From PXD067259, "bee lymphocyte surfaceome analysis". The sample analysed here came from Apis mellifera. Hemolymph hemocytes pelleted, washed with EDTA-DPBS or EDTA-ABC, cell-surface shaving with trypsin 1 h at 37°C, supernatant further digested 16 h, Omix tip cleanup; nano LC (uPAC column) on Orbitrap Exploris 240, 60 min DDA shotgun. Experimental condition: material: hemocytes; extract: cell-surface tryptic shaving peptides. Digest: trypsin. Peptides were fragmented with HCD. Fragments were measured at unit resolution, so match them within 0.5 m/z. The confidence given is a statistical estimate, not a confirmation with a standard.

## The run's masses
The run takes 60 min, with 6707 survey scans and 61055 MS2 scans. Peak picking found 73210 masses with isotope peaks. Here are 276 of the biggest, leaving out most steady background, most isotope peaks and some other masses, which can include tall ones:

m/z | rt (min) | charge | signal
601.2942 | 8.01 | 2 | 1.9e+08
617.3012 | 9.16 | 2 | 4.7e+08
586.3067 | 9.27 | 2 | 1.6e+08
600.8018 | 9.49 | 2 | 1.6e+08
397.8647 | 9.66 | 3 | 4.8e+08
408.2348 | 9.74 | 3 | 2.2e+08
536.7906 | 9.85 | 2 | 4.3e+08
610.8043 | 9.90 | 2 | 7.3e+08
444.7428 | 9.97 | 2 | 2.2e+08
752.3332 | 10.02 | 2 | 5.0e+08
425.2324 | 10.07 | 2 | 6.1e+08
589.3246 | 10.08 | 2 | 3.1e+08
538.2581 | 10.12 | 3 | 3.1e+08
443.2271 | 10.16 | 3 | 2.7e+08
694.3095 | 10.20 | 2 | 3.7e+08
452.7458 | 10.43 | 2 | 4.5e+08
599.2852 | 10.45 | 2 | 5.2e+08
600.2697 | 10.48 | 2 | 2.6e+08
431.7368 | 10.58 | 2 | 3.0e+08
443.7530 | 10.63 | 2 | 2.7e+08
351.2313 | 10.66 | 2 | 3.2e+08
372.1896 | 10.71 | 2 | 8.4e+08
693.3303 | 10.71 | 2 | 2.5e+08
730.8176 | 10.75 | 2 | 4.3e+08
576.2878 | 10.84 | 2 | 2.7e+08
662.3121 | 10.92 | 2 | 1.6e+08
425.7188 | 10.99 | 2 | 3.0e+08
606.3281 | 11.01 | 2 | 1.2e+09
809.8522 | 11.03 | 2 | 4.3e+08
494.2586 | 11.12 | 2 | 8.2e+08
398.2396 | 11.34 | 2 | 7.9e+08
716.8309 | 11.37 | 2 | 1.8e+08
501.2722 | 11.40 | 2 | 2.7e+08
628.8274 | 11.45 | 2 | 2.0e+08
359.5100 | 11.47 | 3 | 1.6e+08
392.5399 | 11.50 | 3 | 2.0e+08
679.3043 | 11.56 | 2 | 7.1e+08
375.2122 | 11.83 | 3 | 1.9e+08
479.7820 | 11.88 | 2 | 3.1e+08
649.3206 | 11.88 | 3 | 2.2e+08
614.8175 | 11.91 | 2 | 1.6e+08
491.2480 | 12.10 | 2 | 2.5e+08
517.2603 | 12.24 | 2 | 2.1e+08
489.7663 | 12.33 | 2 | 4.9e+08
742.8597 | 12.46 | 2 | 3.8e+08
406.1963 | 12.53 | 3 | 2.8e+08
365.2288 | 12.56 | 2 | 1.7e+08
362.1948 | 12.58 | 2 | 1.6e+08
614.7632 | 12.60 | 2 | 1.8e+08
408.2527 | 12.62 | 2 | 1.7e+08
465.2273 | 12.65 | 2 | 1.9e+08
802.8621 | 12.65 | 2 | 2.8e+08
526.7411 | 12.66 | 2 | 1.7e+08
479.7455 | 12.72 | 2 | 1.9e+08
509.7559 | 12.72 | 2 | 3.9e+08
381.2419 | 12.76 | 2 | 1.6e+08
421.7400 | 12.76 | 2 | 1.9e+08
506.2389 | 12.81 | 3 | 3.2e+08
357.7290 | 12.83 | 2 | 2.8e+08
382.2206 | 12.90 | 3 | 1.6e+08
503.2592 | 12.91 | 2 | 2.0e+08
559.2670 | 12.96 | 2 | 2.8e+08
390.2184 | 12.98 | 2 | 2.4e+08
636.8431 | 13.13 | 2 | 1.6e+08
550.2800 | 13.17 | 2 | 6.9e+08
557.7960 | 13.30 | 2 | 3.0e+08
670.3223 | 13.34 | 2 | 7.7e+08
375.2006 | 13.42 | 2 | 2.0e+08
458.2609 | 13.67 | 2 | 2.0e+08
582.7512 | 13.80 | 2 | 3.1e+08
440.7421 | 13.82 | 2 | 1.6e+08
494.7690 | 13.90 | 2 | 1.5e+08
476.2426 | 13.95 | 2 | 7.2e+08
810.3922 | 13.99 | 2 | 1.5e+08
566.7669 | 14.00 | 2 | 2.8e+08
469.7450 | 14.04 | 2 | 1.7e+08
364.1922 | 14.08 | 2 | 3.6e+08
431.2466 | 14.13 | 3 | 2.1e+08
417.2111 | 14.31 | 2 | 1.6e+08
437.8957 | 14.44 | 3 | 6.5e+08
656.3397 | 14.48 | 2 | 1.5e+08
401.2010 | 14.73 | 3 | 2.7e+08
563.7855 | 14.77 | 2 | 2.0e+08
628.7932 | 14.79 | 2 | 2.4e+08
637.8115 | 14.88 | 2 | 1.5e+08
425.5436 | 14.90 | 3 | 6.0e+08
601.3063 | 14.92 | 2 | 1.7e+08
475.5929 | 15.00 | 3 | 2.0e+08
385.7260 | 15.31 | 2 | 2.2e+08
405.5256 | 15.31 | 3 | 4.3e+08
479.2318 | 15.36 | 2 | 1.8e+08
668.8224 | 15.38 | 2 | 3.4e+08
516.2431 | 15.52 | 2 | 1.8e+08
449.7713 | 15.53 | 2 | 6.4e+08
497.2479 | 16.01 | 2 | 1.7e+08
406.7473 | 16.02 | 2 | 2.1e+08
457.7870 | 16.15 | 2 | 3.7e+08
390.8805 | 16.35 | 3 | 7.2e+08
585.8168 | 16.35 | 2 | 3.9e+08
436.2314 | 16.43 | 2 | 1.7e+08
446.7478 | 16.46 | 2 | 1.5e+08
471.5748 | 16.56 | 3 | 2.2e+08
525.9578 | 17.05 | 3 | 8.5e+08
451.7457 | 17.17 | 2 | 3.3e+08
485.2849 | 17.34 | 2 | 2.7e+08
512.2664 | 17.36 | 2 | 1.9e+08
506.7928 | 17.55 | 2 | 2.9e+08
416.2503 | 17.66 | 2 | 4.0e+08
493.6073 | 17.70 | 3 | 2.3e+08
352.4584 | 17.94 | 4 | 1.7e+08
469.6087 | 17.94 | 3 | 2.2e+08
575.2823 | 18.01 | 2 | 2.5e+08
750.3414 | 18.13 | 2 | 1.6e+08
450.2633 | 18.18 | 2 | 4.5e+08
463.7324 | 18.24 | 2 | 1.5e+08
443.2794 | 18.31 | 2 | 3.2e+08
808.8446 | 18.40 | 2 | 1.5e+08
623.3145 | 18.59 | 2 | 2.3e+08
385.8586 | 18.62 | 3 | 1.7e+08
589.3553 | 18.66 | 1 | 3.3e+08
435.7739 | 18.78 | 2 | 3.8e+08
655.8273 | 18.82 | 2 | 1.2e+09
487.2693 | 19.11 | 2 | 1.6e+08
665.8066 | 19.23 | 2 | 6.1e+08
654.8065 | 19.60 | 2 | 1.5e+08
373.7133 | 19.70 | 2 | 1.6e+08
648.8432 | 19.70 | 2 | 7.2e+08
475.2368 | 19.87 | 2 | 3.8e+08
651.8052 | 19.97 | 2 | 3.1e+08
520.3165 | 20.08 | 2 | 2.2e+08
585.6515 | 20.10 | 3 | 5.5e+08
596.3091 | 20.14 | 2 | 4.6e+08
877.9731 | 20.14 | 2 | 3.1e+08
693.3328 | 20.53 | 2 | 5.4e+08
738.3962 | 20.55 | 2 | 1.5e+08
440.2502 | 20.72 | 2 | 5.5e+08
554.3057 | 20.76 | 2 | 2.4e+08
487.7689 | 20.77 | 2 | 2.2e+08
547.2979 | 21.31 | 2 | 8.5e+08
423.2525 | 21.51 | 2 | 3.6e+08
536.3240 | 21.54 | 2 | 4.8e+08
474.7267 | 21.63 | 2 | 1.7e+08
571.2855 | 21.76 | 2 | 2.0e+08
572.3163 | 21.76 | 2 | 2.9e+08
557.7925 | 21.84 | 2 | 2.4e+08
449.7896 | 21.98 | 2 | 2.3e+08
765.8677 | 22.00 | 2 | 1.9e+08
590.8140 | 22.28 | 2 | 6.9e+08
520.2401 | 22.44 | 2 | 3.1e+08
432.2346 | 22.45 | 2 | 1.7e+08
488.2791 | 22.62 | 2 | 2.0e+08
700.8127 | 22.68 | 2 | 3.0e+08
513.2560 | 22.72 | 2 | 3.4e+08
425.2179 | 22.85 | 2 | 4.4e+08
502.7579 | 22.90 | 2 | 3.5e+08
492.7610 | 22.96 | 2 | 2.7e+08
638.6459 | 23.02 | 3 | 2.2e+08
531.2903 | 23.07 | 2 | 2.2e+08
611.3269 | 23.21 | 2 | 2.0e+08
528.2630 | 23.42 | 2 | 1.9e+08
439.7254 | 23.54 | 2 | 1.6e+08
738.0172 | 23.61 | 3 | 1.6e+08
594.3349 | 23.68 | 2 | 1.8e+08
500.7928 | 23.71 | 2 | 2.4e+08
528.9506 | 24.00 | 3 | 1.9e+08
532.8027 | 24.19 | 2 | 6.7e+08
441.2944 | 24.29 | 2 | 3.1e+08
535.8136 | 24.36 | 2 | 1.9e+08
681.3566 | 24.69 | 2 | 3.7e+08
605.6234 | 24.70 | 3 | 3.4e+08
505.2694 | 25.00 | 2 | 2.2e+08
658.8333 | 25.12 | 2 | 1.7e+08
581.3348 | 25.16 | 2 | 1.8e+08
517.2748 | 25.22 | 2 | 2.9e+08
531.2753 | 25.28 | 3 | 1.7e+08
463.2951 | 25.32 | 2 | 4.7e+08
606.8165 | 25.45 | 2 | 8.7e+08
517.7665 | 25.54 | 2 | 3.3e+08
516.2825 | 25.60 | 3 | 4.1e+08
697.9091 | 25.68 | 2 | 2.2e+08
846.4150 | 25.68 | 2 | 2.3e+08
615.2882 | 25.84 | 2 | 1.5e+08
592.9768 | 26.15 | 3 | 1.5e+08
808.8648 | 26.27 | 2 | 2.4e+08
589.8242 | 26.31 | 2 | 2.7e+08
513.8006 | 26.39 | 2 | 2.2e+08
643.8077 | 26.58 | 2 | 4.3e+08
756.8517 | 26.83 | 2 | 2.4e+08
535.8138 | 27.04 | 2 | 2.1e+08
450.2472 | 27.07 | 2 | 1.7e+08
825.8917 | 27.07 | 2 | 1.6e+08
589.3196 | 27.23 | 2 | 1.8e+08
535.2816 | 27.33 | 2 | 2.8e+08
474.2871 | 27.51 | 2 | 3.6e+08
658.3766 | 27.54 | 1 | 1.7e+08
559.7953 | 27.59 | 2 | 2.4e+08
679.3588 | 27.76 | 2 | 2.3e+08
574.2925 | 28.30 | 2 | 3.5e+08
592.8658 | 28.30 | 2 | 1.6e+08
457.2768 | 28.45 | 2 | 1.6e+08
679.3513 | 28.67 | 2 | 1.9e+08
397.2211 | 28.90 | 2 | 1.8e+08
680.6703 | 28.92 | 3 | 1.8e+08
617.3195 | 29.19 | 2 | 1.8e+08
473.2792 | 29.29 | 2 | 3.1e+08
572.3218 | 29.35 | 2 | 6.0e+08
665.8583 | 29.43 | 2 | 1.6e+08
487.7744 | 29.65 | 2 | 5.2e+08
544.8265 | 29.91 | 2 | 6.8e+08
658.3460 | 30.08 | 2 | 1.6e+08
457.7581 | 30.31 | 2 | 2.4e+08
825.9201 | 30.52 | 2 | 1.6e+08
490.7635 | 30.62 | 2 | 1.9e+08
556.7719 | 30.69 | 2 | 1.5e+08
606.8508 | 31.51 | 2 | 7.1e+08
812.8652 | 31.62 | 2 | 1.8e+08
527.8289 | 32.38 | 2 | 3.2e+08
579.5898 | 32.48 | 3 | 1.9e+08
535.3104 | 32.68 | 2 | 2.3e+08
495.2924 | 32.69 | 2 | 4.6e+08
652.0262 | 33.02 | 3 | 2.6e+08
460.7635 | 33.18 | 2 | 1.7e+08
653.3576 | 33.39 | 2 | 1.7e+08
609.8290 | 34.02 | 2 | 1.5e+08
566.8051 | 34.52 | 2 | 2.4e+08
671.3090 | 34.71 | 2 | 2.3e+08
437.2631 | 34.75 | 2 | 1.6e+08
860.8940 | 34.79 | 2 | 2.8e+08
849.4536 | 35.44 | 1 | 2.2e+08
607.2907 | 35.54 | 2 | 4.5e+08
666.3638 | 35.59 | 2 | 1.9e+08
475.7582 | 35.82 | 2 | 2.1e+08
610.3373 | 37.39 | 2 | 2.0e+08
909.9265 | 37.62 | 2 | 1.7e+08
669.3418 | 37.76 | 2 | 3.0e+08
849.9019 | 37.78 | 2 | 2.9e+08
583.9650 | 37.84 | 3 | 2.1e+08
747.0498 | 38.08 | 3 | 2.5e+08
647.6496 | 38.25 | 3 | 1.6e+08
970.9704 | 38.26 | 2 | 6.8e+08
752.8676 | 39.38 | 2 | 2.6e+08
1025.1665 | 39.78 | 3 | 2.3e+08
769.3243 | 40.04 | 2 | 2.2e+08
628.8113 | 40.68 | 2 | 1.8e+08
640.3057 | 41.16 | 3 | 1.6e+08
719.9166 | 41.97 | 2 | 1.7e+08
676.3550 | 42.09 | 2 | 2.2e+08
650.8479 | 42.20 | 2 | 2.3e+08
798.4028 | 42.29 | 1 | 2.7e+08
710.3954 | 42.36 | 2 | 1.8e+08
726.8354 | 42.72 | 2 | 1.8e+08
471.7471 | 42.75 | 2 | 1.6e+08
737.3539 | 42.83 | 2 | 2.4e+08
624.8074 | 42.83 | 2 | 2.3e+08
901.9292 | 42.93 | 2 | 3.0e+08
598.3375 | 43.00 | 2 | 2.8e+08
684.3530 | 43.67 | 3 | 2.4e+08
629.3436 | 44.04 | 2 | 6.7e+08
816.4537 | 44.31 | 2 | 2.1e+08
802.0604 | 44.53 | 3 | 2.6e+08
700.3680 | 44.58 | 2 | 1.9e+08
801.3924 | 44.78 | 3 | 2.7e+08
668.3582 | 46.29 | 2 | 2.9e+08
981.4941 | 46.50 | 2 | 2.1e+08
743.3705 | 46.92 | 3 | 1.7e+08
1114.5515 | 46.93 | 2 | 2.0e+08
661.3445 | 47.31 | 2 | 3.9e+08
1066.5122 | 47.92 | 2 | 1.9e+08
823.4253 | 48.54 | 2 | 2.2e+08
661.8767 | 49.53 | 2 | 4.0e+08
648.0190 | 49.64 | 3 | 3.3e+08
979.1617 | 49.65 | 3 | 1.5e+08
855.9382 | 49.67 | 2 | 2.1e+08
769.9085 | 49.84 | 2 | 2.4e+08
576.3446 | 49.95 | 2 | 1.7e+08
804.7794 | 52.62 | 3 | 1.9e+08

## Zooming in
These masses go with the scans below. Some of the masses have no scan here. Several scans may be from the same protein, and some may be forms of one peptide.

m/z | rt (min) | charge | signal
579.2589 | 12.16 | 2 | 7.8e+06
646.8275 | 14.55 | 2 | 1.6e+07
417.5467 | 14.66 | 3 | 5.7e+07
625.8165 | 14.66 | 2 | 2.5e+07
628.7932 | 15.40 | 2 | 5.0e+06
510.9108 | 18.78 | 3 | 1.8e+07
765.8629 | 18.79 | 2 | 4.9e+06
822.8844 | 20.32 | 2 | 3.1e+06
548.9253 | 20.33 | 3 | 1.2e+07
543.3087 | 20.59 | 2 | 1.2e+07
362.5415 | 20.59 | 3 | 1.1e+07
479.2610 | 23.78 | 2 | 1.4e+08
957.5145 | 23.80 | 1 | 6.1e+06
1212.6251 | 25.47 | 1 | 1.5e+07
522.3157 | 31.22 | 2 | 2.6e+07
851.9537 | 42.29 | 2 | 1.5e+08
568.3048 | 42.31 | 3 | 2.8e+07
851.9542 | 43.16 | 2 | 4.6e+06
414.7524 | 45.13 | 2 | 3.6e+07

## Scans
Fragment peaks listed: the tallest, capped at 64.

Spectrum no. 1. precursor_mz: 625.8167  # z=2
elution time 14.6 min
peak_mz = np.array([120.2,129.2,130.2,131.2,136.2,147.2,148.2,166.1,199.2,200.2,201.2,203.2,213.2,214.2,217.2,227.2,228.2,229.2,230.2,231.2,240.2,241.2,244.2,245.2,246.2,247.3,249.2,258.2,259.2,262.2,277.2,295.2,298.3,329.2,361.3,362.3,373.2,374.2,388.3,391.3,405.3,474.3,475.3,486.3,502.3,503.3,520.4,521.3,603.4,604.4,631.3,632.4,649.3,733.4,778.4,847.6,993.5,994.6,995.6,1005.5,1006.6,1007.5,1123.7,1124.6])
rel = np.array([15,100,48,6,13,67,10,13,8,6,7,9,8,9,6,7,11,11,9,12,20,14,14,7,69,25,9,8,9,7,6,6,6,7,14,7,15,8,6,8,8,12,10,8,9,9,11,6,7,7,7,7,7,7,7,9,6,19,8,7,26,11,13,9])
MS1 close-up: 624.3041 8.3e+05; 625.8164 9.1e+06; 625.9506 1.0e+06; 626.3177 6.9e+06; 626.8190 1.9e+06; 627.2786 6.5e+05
Assigned peaks: 147.2 = y1; 246.2 = y2; 361.3 = y3; 474.3 = y4; 603.4 = y5; 993.5 = y8; 258.2 = b2; 405.3 = b3; 1005.5 = b8; 129.2 = y1-H2O; 228.2 = y2-H2O; 229.2 = y2-NH3; 240.2 = b2-H2O; 388.3 = b3-NH3; 502.3 = b4-NH3; 631.3 = b5-NH3; 120.2 = imm. F
Call: KEFNEELDVK
ID confidence: confident
Source protein: Protein disulfide-isomerase (LOC551435, A0A7M7SQD3)

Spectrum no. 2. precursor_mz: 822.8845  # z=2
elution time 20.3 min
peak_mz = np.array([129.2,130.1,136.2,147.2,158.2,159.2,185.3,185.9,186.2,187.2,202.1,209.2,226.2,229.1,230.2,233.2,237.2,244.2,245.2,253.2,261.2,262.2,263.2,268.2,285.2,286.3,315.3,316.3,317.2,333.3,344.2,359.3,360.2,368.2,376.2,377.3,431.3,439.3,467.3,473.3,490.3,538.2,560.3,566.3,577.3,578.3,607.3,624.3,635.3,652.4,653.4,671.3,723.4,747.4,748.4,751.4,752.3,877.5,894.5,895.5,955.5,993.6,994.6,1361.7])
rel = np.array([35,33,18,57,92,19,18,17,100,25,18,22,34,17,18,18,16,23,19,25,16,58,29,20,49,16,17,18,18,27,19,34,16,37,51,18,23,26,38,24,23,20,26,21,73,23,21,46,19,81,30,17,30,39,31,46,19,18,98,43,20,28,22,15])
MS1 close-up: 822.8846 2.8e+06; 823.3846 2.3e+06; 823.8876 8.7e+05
Assigned peaks: 147.2 = y1; 262.2 = y2; 376.2 = y3; 490.3 = y4; 577.3 = y5; 747.4 = y7; 894.5 = y8; 993.6 = y9; 186.2 = b2; 285.2 = b3; 652.4 = b6; 751.4 = b7; 955.5 = b9; 129.2 = y1-H2O; 244.2 = y2-H2O; 473.3 = y4-NH3; 560.3 = y5-NH3; 877.5 = y8-NH3; 268.2 = b3-NH3; 635.3 = b6-NH3; 158.2 = a2; 624.3 = a6; 377.3 = y3 iso1; 578.3 = y5 iso1; 653.4 = b6 iso1; 752.3 = b7 iso1; 895.5 = y8 iso1; 994.6 = y9 iso1
Call: NAVDDHVFGISNNDK
ID confidence: confident
Source protein: Protein disulfide-isomerase (LOC551435, A0A7M7SQD3)

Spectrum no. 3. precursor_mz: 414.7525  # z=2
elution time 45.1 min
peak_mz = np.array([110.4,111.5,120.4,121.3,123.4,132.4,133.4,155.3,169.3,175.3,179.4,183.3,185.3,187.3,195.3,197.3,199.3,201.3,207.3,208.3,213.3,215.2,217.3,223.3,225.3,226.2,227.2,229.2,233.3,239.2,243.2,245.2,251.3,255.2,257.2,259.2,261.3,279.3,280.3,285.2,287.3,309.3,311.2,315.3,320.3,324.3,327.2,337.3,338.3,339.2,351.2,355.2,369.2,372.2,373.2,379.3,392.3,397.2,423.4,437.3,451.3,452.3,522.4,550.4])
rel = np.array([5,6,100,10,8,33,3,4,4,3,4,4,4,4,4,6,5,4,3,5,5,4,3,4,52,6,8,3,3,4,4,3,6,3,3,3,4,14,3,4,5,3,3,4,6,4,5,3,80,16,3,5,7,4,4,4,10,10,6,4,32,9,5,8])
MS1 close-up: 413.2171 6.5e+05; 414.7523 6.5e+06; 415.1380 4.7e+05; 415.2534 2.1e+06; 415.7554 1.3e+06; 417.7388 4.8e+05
Assigned peaks: 132.4 = y1; 279.3 = y2; 225.3 = b2; 338.3 = b3; 451.3 = b4; 550.4 = b5; 261.3 = y2-H2O; 207.3 = b2-H2O; 320.3 = b3-H2O; 197.3 = a2; 120.4 = imm. F; 452.3 = b4 iso1
Call: SHLLVFL
ID confidence: fairly confident
Source protein: Protein disulfide-isomerase (LOC551435, A0A7M7SQD3)

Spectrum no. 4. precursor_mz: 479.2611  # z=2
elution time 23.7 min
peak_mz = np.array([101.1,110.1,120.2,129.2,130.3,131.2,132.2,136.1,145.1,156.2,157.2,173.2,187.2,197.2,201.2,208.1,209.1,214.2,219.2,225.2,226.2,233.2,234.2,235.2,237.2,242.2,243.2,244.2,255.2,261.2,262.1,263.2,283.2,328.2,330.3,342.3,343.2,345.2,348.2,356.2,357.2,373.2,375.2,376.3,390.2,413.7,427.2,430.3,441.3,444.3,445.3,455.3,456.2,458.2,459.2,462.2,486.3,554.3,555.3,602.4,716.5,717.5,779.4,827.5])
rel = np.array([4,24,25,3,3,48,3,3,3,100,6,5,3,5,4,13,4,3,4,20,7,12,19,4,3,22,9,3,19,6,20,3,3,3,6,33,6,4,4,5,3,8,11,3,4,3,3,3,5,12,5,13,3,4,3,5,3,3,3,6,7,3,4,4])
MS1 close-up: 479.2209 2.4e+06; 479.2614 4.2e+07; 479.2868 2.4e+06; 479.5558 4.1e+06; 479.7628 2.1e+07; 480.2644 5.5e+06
Assigned peaks: 156.2 = y1; 255.2 = y2; 342.3 = y3; 455.3 = y4; 602.4 = y5; 716.5 = y6; 242.2 = b2; 356.2 = b3; 237.2 = y2-H2O; 827.5 = y7-NH3; 225.2 = b2-NH3; 486.3 = b4-NH3; 214.2 = a2; 328.2 = a3; 110.1 = imm. H; 120.2 = imm. F; 456.2 = y4 iso1; 717.5 = y6 iso1
Call: LQNFISVH
ID confidence: confident
Source protein: Protein disulfide-isomerase (LOC551435, A0A7M7SQD3)

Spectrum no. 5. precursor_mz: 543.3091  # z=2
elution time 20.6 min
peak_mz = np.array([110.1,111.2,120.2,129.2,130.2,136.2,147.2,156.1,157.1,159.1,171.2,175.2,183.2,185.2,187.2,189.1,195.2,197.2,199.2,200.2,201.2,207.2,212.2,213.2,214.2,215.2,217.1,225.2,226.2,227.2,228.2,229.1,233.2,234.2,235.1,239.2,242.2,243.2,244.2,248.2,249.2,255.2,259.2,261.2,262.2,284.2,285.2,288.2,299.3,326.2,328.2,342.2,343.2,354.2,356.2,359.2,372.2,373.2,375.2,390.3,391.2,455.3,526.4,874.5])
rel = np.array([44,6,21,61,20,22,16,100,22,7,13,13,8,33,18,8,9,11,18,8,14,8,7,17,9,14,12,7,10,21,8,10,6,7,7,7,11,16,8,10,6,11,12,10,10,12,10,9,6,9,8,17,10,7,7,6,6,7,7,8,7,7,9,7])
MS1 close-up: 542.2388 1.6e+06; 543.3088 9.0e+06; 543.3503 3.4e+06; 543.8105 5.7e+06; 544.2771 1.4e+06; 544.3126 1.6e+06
Relative to scan 4, this peptide measures about 128.10 Da heavier. The peaks in common include scan 4's y1, y2 and y4.
Assigned peaks: 156.1 = y1; 255.2 = y2; 455.3 = y4; 242.2 = b2; 225.2 = b2-NH3; 342.2 = y3 or a3; 110.1 = imm. H; 120.2 = imm. F
Call: KLQNFISVH
ID confidence: confident
Source protein: Protein disulfide-isomerase (LOC551435, A0A7M7SQD3)

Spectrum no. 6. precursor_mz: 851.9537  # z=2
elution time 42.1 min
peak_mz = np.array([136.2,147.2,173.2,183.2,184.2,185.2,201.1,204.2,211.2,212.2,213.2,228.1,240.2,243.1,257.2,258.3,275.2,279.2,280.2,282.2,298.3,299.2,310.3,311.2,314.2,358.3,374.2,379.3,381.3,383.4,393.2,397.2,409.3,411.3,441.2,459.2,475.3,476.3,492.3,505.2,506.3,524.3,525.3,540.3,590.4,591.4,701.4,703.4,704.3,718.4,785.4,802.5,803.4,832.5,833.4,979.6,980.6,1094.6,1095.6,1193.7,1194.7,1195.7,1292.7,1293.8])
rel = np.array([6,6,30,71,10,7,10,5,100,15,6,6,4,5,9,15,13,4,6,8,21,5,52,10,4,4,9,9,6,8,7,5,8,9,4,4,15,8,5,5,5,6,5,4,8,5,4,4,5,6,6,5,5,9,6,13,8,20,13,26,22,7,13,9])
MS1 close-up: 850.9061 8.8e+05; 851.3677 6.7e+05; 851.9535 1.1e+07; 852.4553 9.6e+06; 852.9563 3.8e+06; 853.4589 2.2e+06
Assigned peaks: 147.2 = y1; 275.2 = y2; 374.2 = y3; 475.3 = y4; 590.4 = y5; 718.4 = y6; 832.5 = y7; 979.6 = y8; 1094.6 = y9; 1193.7 = y10; 1292.7 = y11; 703.4 = y12++; 201.1 = b2; 298.3 = b3; 411.3 = b4; 257.2 = y2-H2O; 258.3 = y2-NH3; 701.4 = y6-NH3; 183.2 = b2-H2O; 280.2 = b3-H2O; 393.2 = b4-H2O; 492.3 = b5-H2O; 173.2 = a2; 383.4 = a4; 833.4 = y7 iso1; 980.6 = y8 iso1; 1194.7 = y10 iso1; 1293.8 = y11 iso1
Call: SLPLVVDFNQDTVQK
ID confidence: confident
Source protein: Protein disulfide-isomerase (LOC551435, A0A7M7SQD3)

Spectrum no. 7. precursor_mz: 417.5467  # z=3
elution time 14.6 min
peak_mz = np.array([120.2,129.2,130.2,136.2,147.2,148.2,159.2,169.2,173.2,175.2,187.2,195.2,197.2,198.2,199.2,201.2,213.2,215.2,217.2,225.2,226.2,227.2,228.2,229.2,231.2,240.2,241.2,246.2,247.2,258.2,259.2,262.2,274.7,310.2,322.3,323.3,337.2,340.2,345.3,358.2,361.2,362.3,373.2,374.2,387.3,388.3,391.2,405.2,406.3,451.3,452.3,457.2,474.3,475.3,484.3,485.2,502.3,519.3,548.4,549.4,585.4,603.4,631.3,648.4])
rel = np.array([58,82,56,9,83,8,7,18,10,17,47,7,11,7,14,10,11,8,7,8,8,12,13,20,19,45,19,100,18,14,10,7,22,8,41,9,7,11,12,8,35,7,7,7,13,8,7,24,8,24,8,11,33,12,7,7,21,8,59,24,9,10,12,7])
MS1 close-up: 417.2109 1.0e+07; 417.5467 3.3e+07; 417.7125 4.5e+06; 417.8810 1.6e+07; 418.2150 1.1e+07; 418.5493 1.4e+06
The same neutral mass as scan 1, in a different charge state and at about the same time. Shared peaks include that scan's b2, b3, y1, y2, y3, y4 and y5.
Assigned peaks: 147.2 = y1; 246.2 = y2; 361.2 = y3; 474.3 = y4; 603.4 = y5; 258.2 = b2; 405.2 = b3; 519.3 = b4; 648.4 = b5; 129.2 = y1-H2O; 228.2 = y2-H2O; 229.2 = y2-NH3; 387.3 = b3-H2O; 502.3 = b4-NH3; 120.2 = imm. F; 362.3 = y3 iso1; 406.3 = b3 iso1; 475.3 = y4 iso1
Call: KEFNEELDVK
ID confidence: confident
Source protein: Protein disulfide-isomerase (LOC551435, A0A7M7SQD3)

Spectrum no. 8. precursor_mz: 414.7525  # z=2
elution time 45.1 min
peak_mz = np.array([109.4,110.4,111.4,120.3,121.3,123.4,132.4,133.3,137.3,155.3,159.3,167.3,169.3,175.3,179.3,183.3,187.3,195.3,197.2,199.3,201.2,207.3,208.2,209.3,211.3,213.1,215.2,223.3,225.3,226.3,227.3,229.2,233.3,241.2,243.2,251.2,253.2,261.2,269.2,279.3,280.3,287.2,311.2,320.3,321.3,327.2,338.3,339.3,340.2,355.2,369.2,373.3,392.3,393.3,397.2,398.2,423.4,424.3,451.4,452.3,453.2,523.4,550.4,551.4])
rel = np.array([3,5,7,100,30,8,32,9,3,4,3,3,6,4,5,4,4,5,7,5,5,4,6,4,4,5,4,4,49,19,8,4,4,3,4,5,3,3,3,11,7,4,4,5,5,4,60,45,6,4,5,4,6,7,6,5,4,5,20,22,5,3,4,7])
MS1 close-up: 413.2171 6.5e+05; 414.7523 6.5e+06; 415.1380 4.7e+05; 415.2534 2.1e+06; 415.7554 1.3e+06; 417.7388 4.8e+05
Same precursor as scan 3 and at about the same time. Shared peaks include scan 3's b2, b3, b4, b5, y1 and y2.
Assigned peaks: 132.4 = y1; 279.3 = y2; 225.3 = b2; 338.3 = b3; 451.4 = b4; 550.4 = b5; 207.3 = b2-H2O; 320.3 = b3-H2O; 197.2 = a2; 120.3 = imm. F
Call: SHLLVFL
ID confidence: fairly confident
Source protein: Protein disulfide-isomerase (LOC551435, A0A7M7SQD3)

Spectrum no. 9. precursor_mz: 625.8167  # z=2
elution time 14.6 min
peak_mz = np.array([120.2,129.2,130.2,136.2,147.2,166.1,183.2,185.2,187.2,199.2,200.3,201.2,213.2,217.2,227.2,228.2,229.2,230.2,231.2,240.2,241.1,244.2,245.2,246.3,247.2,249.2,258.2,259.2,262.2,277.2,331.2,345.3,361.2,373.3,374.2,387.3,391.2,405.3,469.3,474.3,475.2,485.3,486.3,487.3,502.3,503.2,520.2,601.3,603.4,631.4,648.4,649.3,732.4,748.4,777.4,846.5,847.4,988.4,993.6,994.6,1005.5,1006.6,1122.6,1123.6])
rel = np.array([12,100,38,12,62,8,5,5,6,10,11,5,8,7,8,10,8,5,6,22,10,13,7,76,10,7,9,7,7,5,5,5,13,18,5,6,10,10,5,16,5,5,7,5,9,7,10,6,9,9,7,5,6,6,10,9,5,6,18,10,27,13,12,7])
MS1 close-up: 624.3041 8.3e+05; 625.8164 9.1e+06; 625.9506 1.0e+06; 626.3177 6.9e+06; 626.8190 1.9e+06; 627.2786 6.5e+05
Same precursor as scan 1 and at about the same time. Recurring here: that scan's b3, b8, y1, y2, y3, y4, y5 and y8.
Assigned peaks: 147.2 = y1; 246.3 = y2; 361.2 = y3; 474.3 = y4; 603.4 = y5; 732.4 = y6; 846.5 = y7; 993.6 = y8; 1122.6 = y9; 258.2 = b2; 405.3 = b3; 648.4 = b5; 777.4 = b6; 1005.5 = b8; 129.2 = y1-H2O; 228.2 = y2-H2O; 240.2 = b2-H2O; 387.3 = b3-H2O; 502.3 = b4-NH3; 631.4 = b5-NH3; 988.4 = b8-NH3; 120.2 = imm. F; 475.2 = y4 iso1; 847.4 = y7 iso1; 994.6 = y8 iso1; 1006.6 = b8 iso1; 1123.6 = y9 iso1
Call: KEFNEELDVK
ID confidence: confident
Source protein: Protein disulfide-isomerase (LOC551435, A0A7M7SQD3)

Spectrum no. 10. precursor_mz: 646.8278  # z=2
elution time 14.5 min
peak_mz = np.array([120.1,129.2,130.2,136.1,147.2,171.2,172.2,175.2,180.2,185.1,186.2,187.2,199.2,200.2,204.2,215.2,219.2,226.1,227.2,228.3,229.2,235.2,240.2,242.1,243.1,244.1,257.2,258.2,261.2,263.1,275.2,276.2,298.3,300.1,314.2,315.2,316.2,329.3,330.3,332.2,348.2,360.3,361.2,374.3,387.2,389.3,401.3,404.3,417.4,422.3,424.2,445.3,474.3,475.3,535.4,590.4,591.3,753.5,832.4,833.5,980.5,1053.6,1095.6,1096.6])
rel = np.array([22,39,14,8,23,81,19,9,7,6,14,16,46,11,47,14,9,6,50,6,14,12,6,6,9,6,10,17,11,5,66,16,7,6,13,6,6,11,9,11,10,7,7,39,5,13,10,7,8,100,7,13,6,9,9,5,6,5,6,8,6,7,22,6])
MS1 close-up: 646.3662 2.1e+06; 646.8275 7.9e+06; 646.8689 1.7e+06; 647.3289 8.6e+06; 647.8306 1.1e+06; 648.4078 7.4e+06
Compared with scan 6, the neutral mass is about 410.25 Da lighter. Shared peaks include that scan's y1, y2, y3, y4, y5 and y7.
Assigned peaks: 147.2 = y1; 275.2 = y2; 374.3 = y3; 475.3 = y4; 590.4 = y5; 832.4 = y7; 199.2 = b2; 314.2 = b3; 129.2 = y1-H2O; 257.2 = y2-H2O; 258.2 = y2-NH3; 171.2 = a2; 120.1 = imm. F
Call: VVDFNQDTVQK
ID confidence: confident
Source protein: Protein disulfide-isomerase (LOC551435, A0A7M7SQD3)

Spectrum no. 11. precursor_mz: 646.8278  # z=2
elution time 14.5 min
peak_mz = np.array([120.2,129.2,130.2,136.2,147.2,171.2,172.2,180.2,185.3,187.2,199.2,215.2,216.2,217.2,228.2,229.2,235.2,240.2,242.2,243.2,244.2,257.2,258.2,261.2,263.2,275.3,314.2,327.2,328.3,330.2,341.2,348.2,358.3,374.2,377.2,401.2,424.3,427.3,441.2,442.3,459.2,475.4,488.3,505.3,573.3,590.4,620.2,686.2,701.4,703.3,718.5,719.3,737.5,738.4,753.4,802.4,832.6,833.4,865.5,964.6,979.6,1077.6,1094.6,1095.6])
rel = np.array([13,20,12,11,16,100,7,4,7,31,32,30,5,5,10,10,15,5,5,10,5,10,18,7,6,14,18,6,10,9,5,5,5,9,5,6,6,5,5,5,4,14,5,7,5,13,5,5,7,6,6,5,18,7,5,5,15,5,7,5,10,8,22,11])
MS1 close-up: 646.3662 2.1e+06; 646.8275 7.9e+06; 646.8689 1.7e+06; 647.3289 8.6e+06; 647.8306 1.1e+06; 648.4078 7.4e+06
The same precursor as scan 10 and at about the same time. Recurring here: scan 10's b2, b3, y1, y2, y3, y4, y5 and y7.
Assigned peaks: 147.2 = y1; 275.3 = y2; 374.2 = y3; 475.4 = y4; 590.4 = y5; 718.5 = y6; 832.6 = y7; 979.6 = y8; 1094.6 = y9; 199.2 = b2; 314.2 = b3; 129.2 = y1-H2O; 257.2 = y2-H2O; 258.2 = y2-NH3; 573.3 = y5-NH3; 701.4 = y6-NH3; 1077.6 = y9-NH3; 171.2 = a2; 120.2 = imm. F; 833.4 = y7 iso1; 1095.6 = y9 iso1
Call: VVDFNQDTVQK
ID confidence: confident
Source protein: Protein disulfide-isomerase (LOC551435, A0A7M7SQD3)

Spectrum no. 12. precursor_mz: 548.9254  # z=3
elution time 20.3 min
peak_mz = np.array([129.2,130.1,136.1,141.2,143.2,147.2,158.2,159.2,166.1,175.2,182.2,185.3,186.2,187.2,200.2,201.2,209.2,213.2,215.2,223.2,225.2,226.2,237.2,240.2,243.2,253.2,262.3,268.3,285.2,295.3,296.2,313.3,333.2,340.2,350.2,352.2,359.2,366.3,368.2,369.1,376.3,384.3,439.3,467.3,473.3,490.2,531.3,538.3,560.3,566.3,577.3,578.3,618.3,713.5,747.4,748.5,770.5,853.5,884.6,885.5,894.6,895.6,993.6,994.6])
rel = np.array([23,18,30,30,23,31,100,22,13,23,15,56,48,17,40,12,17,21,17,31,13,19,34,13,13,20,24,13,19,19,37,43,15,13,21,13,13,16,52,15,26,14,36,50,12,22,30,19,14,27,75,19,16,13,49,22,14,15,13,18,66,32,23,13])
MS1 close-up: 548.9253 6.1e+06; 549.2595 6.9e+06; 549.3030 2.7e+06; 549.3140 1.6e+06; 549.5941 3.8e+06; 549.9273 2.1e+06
The same neutral mass as scan 2, at another charge and at about the same time. Recurring here: that scan's y1, y2, y3, y4, y5, y7, y8 and y9.
Assigned peaks: 147.2 = y1; 262.3 = y2; 376.3 = y3; 490.2 = y4; 577.3 = y5; 747.4 = y7; 894.6 = y8; 993.6 = y9; 285.2 = b3; 359.2 = y3-NH3; 473.3 = y4-NH3; 560.3 = y5-NH3; 158.2 = a2; 748.5 = y7 iso1; 895.6 = y8 iso1; 994.6 = y9 iso1
Call: NAVDDHVFGISNNDK
ID confidence: confident
Source protein: Protein disulfide-isomerase (LOC551435, A0A7M7SQD3)

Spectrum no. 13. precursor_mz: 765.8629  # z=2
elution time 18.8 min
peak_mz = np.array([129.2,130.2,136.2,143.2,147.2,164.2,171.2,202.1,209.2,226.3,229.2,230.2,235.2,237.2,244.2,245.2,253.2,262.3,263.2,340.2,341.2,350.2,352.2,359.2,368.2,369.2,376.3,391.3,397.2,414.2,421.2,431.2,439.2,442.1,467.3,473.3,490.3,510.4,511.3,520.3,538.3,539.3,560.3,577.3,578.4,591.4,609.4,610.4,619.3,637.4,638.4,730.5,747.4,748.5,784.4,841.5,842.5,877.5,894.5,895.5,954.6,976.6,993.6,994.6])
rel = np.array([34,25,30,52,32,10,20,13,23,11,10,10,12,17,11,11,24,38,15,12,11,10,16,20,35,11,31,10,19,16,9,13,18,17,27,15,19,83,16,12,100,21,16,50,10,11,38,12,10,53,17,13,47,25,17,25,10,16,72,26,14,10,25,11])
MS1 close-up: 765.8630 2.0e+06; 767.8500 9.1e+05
Against scan 12, this peptide measures about 114.04 Da lighter. Shared peaks include scan 12's y1, y2, y3, y4, y5, y7, y8 and y9. Moved by the same mass: that scan's b3 to 171.2 (b2 here).
Assigned peaks: 147.2 = y1; 262.3 = y2; 376.3 = y3; 490.3 = y4; 577.3 = y5; 747.4 = y7; 894.5 = y8; 993.6 = y9; 171.2 = b2; 538.3 = b5; 637.4 = b6; 784.4 = b7; 841.5 = b8; 954.6 = b9; 129.2 = y1-H2O; 245.2 = y2-NH3; 359.2 = y3-NH3; 473.3 = y4-NH3; 560.3 = y5-NH3; 877.5 = y8-NH3; 976.6 = y9-NH3; 520.3 = b5-H2O; 619.3 = b6-H2O; 143.2 = a2; 510.4 = a5; 609.4 = a6; 730.5 = y13++ or y7-NH3; 539.3 = b5 iso1; 578.4 = y5 iso1; 638.4 = b6 iso1; 748.5 = y7 iso1; 842.5 = b8 iso1; 895.5 = y8 iso1; 994.6 = y9 iso1
Call: AVDDHVFGISNNDK
ID confidence: confident
Source protein: Protein disulfide-isomerase (LOC551435, A0A7M7SQD3)

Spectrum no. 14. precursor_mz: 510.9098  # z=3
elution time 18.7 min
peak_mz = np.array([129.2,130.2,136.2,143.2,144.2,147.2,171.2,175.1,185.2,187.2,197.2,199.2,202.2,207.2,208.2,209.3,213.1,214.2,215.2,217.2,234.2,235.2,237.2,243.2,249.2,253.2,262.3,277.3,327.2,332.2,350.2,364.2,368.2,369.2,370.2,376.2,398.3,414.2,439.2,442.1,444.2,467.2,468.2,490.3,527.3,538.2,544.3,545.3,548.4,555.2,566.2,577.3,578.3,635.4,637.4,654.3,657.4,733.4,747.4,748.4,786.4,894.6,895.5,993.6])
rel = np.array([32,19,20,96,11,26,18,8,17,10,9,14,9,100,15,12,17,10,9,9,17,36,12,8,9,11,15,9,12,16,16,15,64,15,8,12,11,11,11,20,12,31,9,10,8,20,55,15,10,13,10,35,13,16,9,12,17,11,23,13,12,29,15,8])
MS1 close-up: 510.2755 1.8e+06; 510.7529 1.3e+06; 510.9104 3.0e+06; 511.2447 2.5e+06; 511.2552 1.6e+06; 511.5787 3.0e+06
The same neutral mass as scan 13, at another charge and at about the same time. Recurring here: that scan's y1, y2, y3, y4, y5, y7, y8 and y9.
Assigned peaks: 147.2 = y1; 262.3 = y2; 376.2 = y3; 490.3 = y4; 577.3 = y5; 747.4 = y7; 894.6 = y8; 993.6 = y9; 566.2 = y10++; 171.2 = b2; 538.2 = b5; 637.4 = b6; 635.4 = b12++; 129.2 = y1-H2O; 143.2 = a2; 748.4 = y7 iso1; 895.5 = y8 iso1
Call: AVDDHVFGISNNDK
ID confidence: confident
Source protein: Protein disulfide-isomerase (LOC551435, A0A7M7SQD3)

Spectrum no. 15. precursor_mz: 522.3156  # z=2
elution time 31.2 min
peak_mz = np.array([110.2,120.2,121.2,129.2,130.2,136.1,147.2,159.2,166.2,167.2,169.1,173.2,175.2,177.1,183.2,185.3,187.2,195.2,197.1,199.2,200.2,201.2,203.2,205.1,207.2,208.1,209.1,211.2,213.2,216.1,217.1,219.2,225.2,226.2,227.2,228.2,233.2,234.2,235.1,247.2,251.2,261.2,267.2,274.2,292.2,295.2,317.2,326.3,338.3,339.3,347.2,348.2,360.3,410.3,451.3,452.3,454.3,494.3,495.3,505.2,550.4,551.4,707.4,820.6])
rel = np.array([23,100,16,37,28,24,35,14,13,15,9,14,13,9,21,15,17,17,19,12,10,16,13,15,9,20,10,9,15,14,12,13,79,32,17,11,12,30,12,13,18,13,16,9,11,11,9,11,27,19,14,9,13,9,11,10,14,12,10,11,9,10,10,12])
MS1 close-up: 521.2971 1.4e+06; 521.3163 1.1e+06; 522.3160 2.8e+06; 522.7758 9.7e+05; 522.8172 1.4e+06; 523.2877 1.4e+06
Relative to scan 3, the neutral mass is about 215.13 Da heavier. Recurring here: that scan's b2, b3, b4 and b5. Shifted by that mass: scan 3's y1 to 347.2 (y3 here), y2 to 494.3 (y4 here).
Assigned peaks: 147.2 = y1; 234.2 = y2; 347.2 = y3; 494.3 = y4; 225.2 = b2; 338.3 = b3; 451.3 = b4; 550.4 = b5; 129.2 = y1-H2O; 207.2 = b2-H2O; 197.1 = a2; 110.2 = imm. H; 120.2 = imm. F
Call: SHLLVFLSK
ID confidence: confident
Source protein: Protein disulfide-isomerase (LOC551435, A0A7M7SQD3)

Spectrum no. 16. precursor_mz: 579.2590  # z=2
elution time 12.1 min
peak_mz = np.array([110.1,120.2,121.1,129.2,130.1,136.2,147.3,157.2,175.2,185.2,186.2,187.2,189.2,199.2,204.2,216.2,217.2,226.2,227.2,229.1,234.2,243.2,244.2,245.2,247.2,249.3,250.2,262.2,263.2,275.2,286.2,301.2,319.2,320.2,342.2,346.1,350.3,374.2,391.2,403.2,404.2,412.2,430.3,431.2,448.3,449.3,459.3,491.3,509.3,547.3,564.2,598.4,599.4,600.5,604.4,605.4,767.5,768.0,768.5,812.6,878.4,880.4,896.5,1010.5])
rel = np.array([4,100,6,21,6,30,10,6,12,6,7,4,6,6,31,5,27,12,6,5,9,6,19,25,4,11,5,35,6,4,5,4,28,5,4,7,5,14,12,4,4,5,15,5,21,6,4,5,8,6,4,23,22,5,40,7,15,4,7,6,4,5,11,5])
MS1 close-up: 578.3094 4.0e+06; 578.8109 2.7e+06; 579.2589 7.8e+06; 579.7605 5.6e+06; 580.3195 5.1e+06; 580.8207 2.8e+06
Assigned peaks: 147.3 = y1; 204.2 = y2; 319.2 = y3; 448.3 = y4; 547.3 = y5; 604.4 = y6; 767.5 = y7; 896.5 = y8; 1010.5 = y9; 262.2 = b2; 391.2 = b3; 129.2 = y1-H2O; 186.2 = y2-H2O; 301.2 = y3-H2O; 430.3 = y4-H2O; 878.4 = y8-H2O; 244.2 = b2-H2O; 245.2 = b2-NH3; 374.2 = b3-NH3; 234.2 = a2; 136.2 = imm. Y; 449.3 = y4 iso1; 605.4 = y6 iso1
Call: FNEYGVEDGK
ID confidence: confident
Source protein: Protein disulfide-isomerase (LOC551435, A0A7M7SQD3)

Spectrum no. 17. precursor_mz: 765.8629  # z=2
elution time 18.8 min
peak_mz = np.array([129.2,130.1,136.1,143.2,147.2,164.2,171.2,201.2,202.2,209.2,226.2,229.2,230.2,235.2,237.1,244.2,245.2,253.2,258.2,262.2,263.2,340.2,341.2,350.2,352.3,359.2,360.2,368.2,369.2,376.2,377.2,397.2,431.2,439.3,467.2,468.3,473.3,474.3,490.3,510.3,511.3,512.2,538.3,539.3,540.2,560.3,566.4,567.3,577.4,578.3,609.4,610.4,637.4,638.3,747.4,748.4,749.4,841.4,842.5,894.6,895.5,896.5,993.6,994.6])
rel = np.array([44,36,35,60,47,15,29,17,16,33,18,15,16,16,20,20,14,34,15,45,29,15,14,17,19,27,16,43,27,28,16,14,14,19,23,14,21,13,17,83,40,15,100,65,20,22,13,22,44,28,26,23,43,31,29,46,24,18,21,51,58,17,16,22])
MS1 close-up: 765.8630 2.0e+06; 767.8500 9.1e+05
Same precursor as scan 13 and at about the same time. Recurring here: scan 13's y1, y2, y3, y4, y5, y7, y8 and y9.
Assigned peaks: 147.2 = y1; 262.2 = y2; 376.2 = y3; 490.3 = y4; 577.4 = y5; 747.4 = y7; 894.6 = y8; 993.6 = y9; 171.2 = b2; 538.3 = b5; 637.4 = b6; 841.4 = b8; 129.2 = y1-H2O; 359.2 = y3-NH3; 473.3 = y4-NH3; 560.3 = y5-NH3; 143.2 = a2; 258.2 = a3; 510.3 = a5; 609.4 = a6
Call: AVDDHVFGISNNDK
ID confidence: confident
Source protein: Protein disulfide-isomerase (LOC551435, A0A7M7SQD3)

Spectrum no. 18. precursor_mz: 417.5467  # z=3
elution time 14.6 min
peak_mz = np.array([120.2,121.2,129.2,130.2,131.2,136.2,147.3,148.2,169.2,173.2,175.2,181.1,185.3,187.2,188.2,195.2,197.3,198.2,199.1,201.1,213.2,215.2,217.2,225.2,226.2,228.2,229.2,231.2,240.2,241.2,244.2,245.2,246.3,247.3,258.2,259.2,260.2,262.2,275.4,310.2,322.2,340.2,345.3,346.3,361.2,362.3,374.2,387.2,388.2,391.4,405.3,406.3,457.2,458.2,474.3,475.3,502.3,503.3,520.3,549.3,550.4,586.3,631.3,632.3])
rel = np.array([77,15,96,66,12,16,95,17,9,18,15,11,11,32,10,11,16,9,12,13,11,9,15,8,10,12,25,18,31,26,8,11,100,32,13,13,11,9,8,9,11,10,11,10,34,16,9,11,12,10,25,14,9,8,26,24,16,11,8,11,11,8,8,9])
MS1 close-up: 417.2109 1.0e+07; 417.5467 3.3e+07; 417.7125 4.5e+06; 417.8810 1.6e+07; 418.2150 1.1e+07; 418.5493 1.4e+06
Same precursor as scan 7 and at about the same time. The peaks in common include that scan's b2, b3, y1, y2, y3 and y4.
Assigned peaks: 147.3 = y1; 246.3 = y2; 361.2 = y3; 474.3 = y4; 258.2 = b2; 405.3 = b3; 129.2 = y1-H2O; 228.2 = y2-H2O; 240.2 = b2-H2O; 387.2 = b3-H2O; 388.2 = b3-NH3; 502.3 = b4-NH3; 631.3 = b5-NH3; 120.2 = imm. F
Call: KEFNEELDVK
ID confidence: confident
Source protein: Protein disulfide-isomerase (LOC551435, A0A7M7SQD3)

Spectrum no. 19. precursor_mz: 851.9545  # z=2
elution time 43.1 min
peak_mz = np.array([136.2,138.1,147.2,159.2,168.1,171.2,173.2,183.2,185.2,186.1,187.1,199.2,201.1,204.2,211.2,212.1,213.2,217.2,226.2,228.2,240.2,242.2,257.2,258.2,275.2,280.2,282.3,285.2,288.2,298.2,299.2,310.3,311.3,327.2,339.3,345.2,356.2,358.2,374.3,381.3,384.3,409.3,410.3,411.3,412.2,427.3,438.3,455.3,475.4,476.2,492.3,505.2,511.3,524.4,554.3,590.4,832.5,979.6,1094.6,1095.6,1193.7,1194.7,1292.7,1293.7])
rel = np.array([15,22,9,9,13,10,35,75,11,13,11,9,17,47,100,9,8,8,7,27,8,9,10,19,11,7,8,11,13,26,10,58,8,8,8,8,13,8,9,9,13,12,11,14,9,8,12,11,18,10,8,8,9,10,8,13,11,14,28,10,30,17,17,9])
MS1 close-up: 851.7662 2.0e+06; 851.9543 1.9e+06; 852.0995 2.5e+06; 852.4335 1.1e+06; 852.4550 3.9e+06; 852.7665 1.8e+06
Same precursor as scan 6. Shared peaks include scan 6's y3, y4, y5, y7, y8, y9, y10 and y11.
Assigned peaks: 147.2 = y1; 275.2 = y2; 374.3 = y3; 475.4 = y4; 590.4 = y5; 832.5 = y7; 979.6 = y8; 1094.6 = y9; 1193.7 = y10; 1292.7 = y11; 201.1 = b2; 298.2 = b3; 411.3 = b4; 257.2 = y2-H2O; 258.2 = y2-NH3; 356.2 = y3-H2O; 183.2 = b2-H2O; 280.2 = b3-H2O; 492.3 = b5-H2O; 173.2 = a2; 1194.7 = y10 iso1; 1293.7 = y11 iso1
Call: SLPLVVDFNQDTVQK
ID confidence: confident
Source protein: Protein disulfide-isomerase (LOC551435, A0A7M7SQD3)

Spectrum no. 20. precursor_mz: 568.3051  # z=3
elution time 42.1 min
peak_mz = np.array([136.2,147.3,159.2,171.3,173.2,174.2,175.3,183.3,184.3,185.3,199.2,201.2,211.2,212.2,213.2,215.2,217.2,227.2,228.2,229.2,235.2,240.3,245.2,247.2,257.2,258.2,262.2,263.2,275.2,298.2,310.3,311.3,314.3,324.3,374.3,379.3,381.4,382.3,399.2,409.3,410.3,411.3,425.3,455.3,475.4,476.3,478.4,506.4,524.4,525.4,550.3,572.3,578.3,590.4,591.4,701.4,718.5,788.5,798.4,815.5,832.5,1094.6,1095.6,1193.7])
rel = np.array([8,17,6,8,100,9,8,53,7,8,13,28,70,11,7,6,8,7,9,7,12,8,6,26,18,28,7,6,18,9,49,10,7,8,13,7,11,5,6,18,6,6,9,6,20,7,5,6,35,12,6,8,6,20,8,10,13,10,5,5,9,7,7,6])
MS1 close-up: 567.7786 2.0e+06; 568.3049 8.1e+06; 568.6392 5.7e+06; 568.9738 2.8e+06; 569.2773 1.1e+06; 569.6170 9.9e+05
The same neutral mass as scan 6, in a different charge state and at about the same time. The peaks in common include scan 6's y2, y3, y4, y5, y6, y7, y9 and y10.
Assigned peaks: 147.3 = y1; 275.2 = y2; 374.3 = y3; 475.4 = y4; 590.4 = y5; 718.5 = y6; 832.5 = y7; 1094.6 = y9; 1193.7 = y10; 201.2 = b2; 298.2 = b3; 257.2 = y2-H2O; 258.2 = y2-NH3; 572.3 = y5-H2O; 701.4 = y6-NH3; 815.5 = y7-NH3; 183.3 = b2-H2O; 1095.6 = b10-H2O; 173.2 = a2; 476.3 = y4 iso1
Call: SLPLVVDFNQDTVQK
ID confidence: confident
Source protein: Protein disulfide-isomerase (LOC551435, A0A7M7SQD3)

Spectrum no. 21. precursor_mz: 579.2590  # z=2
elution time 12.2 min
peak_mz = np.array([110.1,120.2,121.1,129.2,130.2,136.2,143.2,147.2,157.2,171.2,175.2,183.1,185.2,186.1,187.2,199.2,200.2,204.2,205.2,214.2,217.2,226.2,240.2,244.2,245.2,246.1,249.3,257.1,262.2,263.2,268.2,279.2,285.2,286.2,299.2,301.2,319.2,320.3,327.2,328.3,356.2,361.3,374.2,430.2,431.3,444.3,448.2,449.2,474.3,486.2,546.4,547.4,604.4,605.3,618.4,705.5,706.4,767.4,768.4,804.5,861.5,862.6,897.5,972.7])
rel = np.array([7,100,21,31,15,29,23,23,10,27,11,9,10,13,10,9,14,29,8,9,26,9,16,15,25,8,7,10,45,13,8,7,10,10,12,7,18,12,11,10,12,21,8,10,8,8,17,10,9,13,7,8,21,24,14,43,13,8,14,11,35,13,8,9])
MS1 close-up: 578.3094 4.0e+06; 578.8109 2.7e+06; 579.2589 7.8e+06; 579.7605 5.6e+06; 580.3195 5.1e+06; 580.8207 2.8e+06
Same precursor as scan 16 and at about the same time. The peaks in common include scan 16's b2, y1, y2, y3, y4, y5, y6 and y7.
Assigned peaks: 147.2 = y1; 204.2 = y2; 319.2 = y3; 448.2 = y4; 547.4 = y5; 604.4 = y6; 767.4 = y7; 262.2 = b2; 129.2 = y1-H2O; 186.1 = y2-H2O; 301.2 = y3-H2O; 430.2 = y4-H2O; 244.2 = b2-H2O; 245.2 = b2-NH3; 374.2 = b3-NH3; 136.2 = imm. Y
Call: FNEYGVEDGK
ID confidence: confident
Source protein: Protein disulfide-isomerase (LOC551435, A0A7M7SQD3)

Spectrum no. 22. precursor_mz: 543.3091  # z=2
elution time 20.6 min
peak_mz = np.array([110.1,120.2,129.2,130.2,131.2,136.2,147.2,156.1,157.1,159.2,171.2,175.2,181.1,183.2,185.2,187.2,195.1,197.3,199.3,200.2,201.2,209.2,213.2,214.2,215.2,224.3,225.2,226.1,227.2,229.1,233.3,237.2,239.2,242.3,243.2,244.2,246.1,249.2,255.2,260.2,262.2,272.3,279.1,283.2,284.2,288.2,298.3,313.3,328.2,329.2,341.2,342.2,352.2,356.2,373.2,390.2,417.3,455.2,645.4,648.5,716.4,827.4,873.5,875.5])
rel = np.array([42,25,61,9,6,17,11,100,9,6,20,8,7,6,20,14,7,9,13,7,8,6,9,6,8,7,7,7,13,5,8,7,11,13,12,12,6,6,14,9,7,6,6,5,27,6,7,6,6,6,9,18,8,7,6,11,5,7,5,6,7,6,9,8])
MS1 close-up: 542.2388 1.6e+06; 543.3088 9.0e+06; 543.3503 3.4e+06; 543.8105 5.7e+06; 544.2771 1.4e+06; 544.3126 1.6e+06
Same precursor as scan 5 and at about the same time. The peaks in common include that scan's b2, y1, y2 and y4.
Assigned peaks: 156.1 = y1; 255.2 = y2; 455.2 = y4; 242.3 = b2; 237.2 = y2-H2O; 827.4 = y7-NH3; 224.3 = b2-H2O; 225.2 = b2-NH3; 352.2 = b3-H2O; 342.2 = y3 or a3; 110.1 = imm. H; 120.2 = imm. F
Call: KLQNFISVH
ID confidence: confident
Source protein: Protein disulfide-isomerase (LOC551435, A0A7M7SQD3)

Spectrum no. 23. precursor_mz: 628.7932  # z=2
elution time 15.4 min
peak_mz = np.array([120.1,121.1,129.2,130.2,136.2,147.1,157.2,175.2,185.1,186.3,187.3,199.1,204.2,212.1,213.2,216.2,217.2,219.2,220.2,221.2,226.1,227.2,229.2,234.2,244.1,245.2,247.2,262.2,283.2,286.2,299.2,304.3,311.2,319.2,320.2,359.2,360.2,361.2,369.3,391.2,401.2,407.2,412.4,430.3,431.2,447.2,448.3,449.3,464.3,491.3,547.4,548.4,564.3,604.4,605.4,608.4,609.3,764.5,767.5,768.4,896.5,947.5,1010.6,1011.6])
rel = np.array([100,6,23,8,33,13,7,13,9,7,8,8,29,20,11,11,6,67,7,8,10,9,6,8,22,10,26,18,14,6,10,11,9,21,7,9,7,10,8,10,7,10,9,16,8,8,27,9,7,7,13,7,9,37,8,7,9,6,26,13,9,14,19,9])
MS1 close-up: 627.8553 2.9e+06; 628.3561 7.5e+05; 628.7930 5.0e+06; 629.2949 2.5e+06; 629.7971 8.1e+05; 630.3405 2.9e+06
Relative to scan 16, this peptide measures about 99.07 Da heavier. Recurring here: that scan's y2, y3, y4, y5, y6, y7, y8 and y9. Moved by the same mass: that scan's b2 to 361.2 (b3 here).
Assigned peaks: 147.1 = y1; 204.2 = y2; 319.2 = y3; 448.3 = y4; 547.4 = y5; 604.4 = y6; 767.5 = y7; 896.5 = y8; 1010.6 = y9; 247.2 = b2; 361.2 = b3; 129.2 = y1-H2O; 187.3 = y2-NH3; 430.3 = y4-H2O; 229.2 = b2-H2O; 219.2 = a2; 120.1 = imm. F; 136.2 = imm. Y; 449.3 = y4 iso1; 605.4 = y6 iso1; 768.4 = y7 iso1; 1011.6 = y9 iso1
Call: VFNEYGVEDGK
ID confidence: confident
Source protein: Protein disulfide-isomerase (LOC551435, A0A7M7SQD3)

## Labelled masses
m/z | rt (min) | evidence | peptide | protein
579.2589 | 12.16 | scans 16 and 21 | FNEYGVEDGK | Protein disulfide-isomerase (A0A7M7SQD3)
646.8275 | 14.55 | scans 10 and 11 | VVDFNQDTVQK | Protein disulfide-isomerase (A0A7M7SQD3)
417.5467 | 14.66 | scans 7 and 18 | KEFNEELDVK | Protein disulfide-isomerase (A0A7M7SQD3)
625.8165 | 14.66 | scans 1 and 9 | KEFNEELDVK | Protein disulfide-isomerase (A0A7M7SQD3)
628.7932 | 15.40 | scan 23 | VFNEYGVEDGK | Protein disulfide-isomerase (A0A7M7SQD3)
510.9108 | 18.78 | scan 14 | AVDDHVFGISNNDK | Protein disulfide-isomerase (A0A7M7SQD3)
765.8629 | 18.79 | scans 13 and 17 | AVDDHVFGISNNDK | Protein disulfide-isomerase (A0A7M7SQD3)
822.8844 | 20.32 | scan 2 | NAVDDHVFGISNNDK | Protein disulfide-isomerase (A0A7M7SQD3)
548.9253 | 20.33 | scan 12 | NAVDDHVFGISNNDK | Protein disulfide-isomerase (A0A7M7SQD3)
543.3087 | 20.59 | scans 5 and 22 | KLQNFISVH | Protein disulfide-isomerase (A0A7M7SQD3)
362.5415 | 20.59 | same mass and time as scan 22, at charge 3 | KLQNFISVH | Protein disulfide-isomerase (A0A7M7SQD3)
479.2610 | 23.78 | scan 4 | LQNFISVH | Protein disulfide-isomerase (A0A7M7SQD3)
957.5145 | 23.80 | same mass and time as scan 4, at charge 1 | LQNFISVH | Protein disulfide-isomerase (A0A7M7SQD3)
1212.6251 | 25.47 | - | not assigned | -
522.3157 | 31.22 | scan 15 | SHLLVFLSK | Protein disulfide-isomerase (A0A7M7SQD3)
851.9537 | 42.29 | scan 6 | SLPLVVDFNQDTVQK | Protein disulfide-isomerase (A0A7M7SQD3)
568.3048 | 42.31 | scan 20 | SLPLVVDFNQDTVQK | Protein disulfide-isomerase (A0A7M7SQD3)
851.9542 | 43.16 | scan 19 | SLPLVVDFNQDTVQK | Protein disulfide-isomerase (A0A7M7SQD3)
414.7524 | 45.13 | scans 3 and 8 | SHLLVFL | Protein disulfide-isomerase (A0A7M7SQD3)

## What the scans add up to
- Scans 1, 2, 3, 4, 5, 6, 7, 8, 9, 10, 11, 12, 13, 14, 15, 16, 17, 18, 19, 20, 21, 22 and 23: 11 peptides of Protein disulfide-isomerase (LOC551435, A0A7M7SQD3). These scans cover residues 175-200, 212-245 and 253-261 of its 495 residues.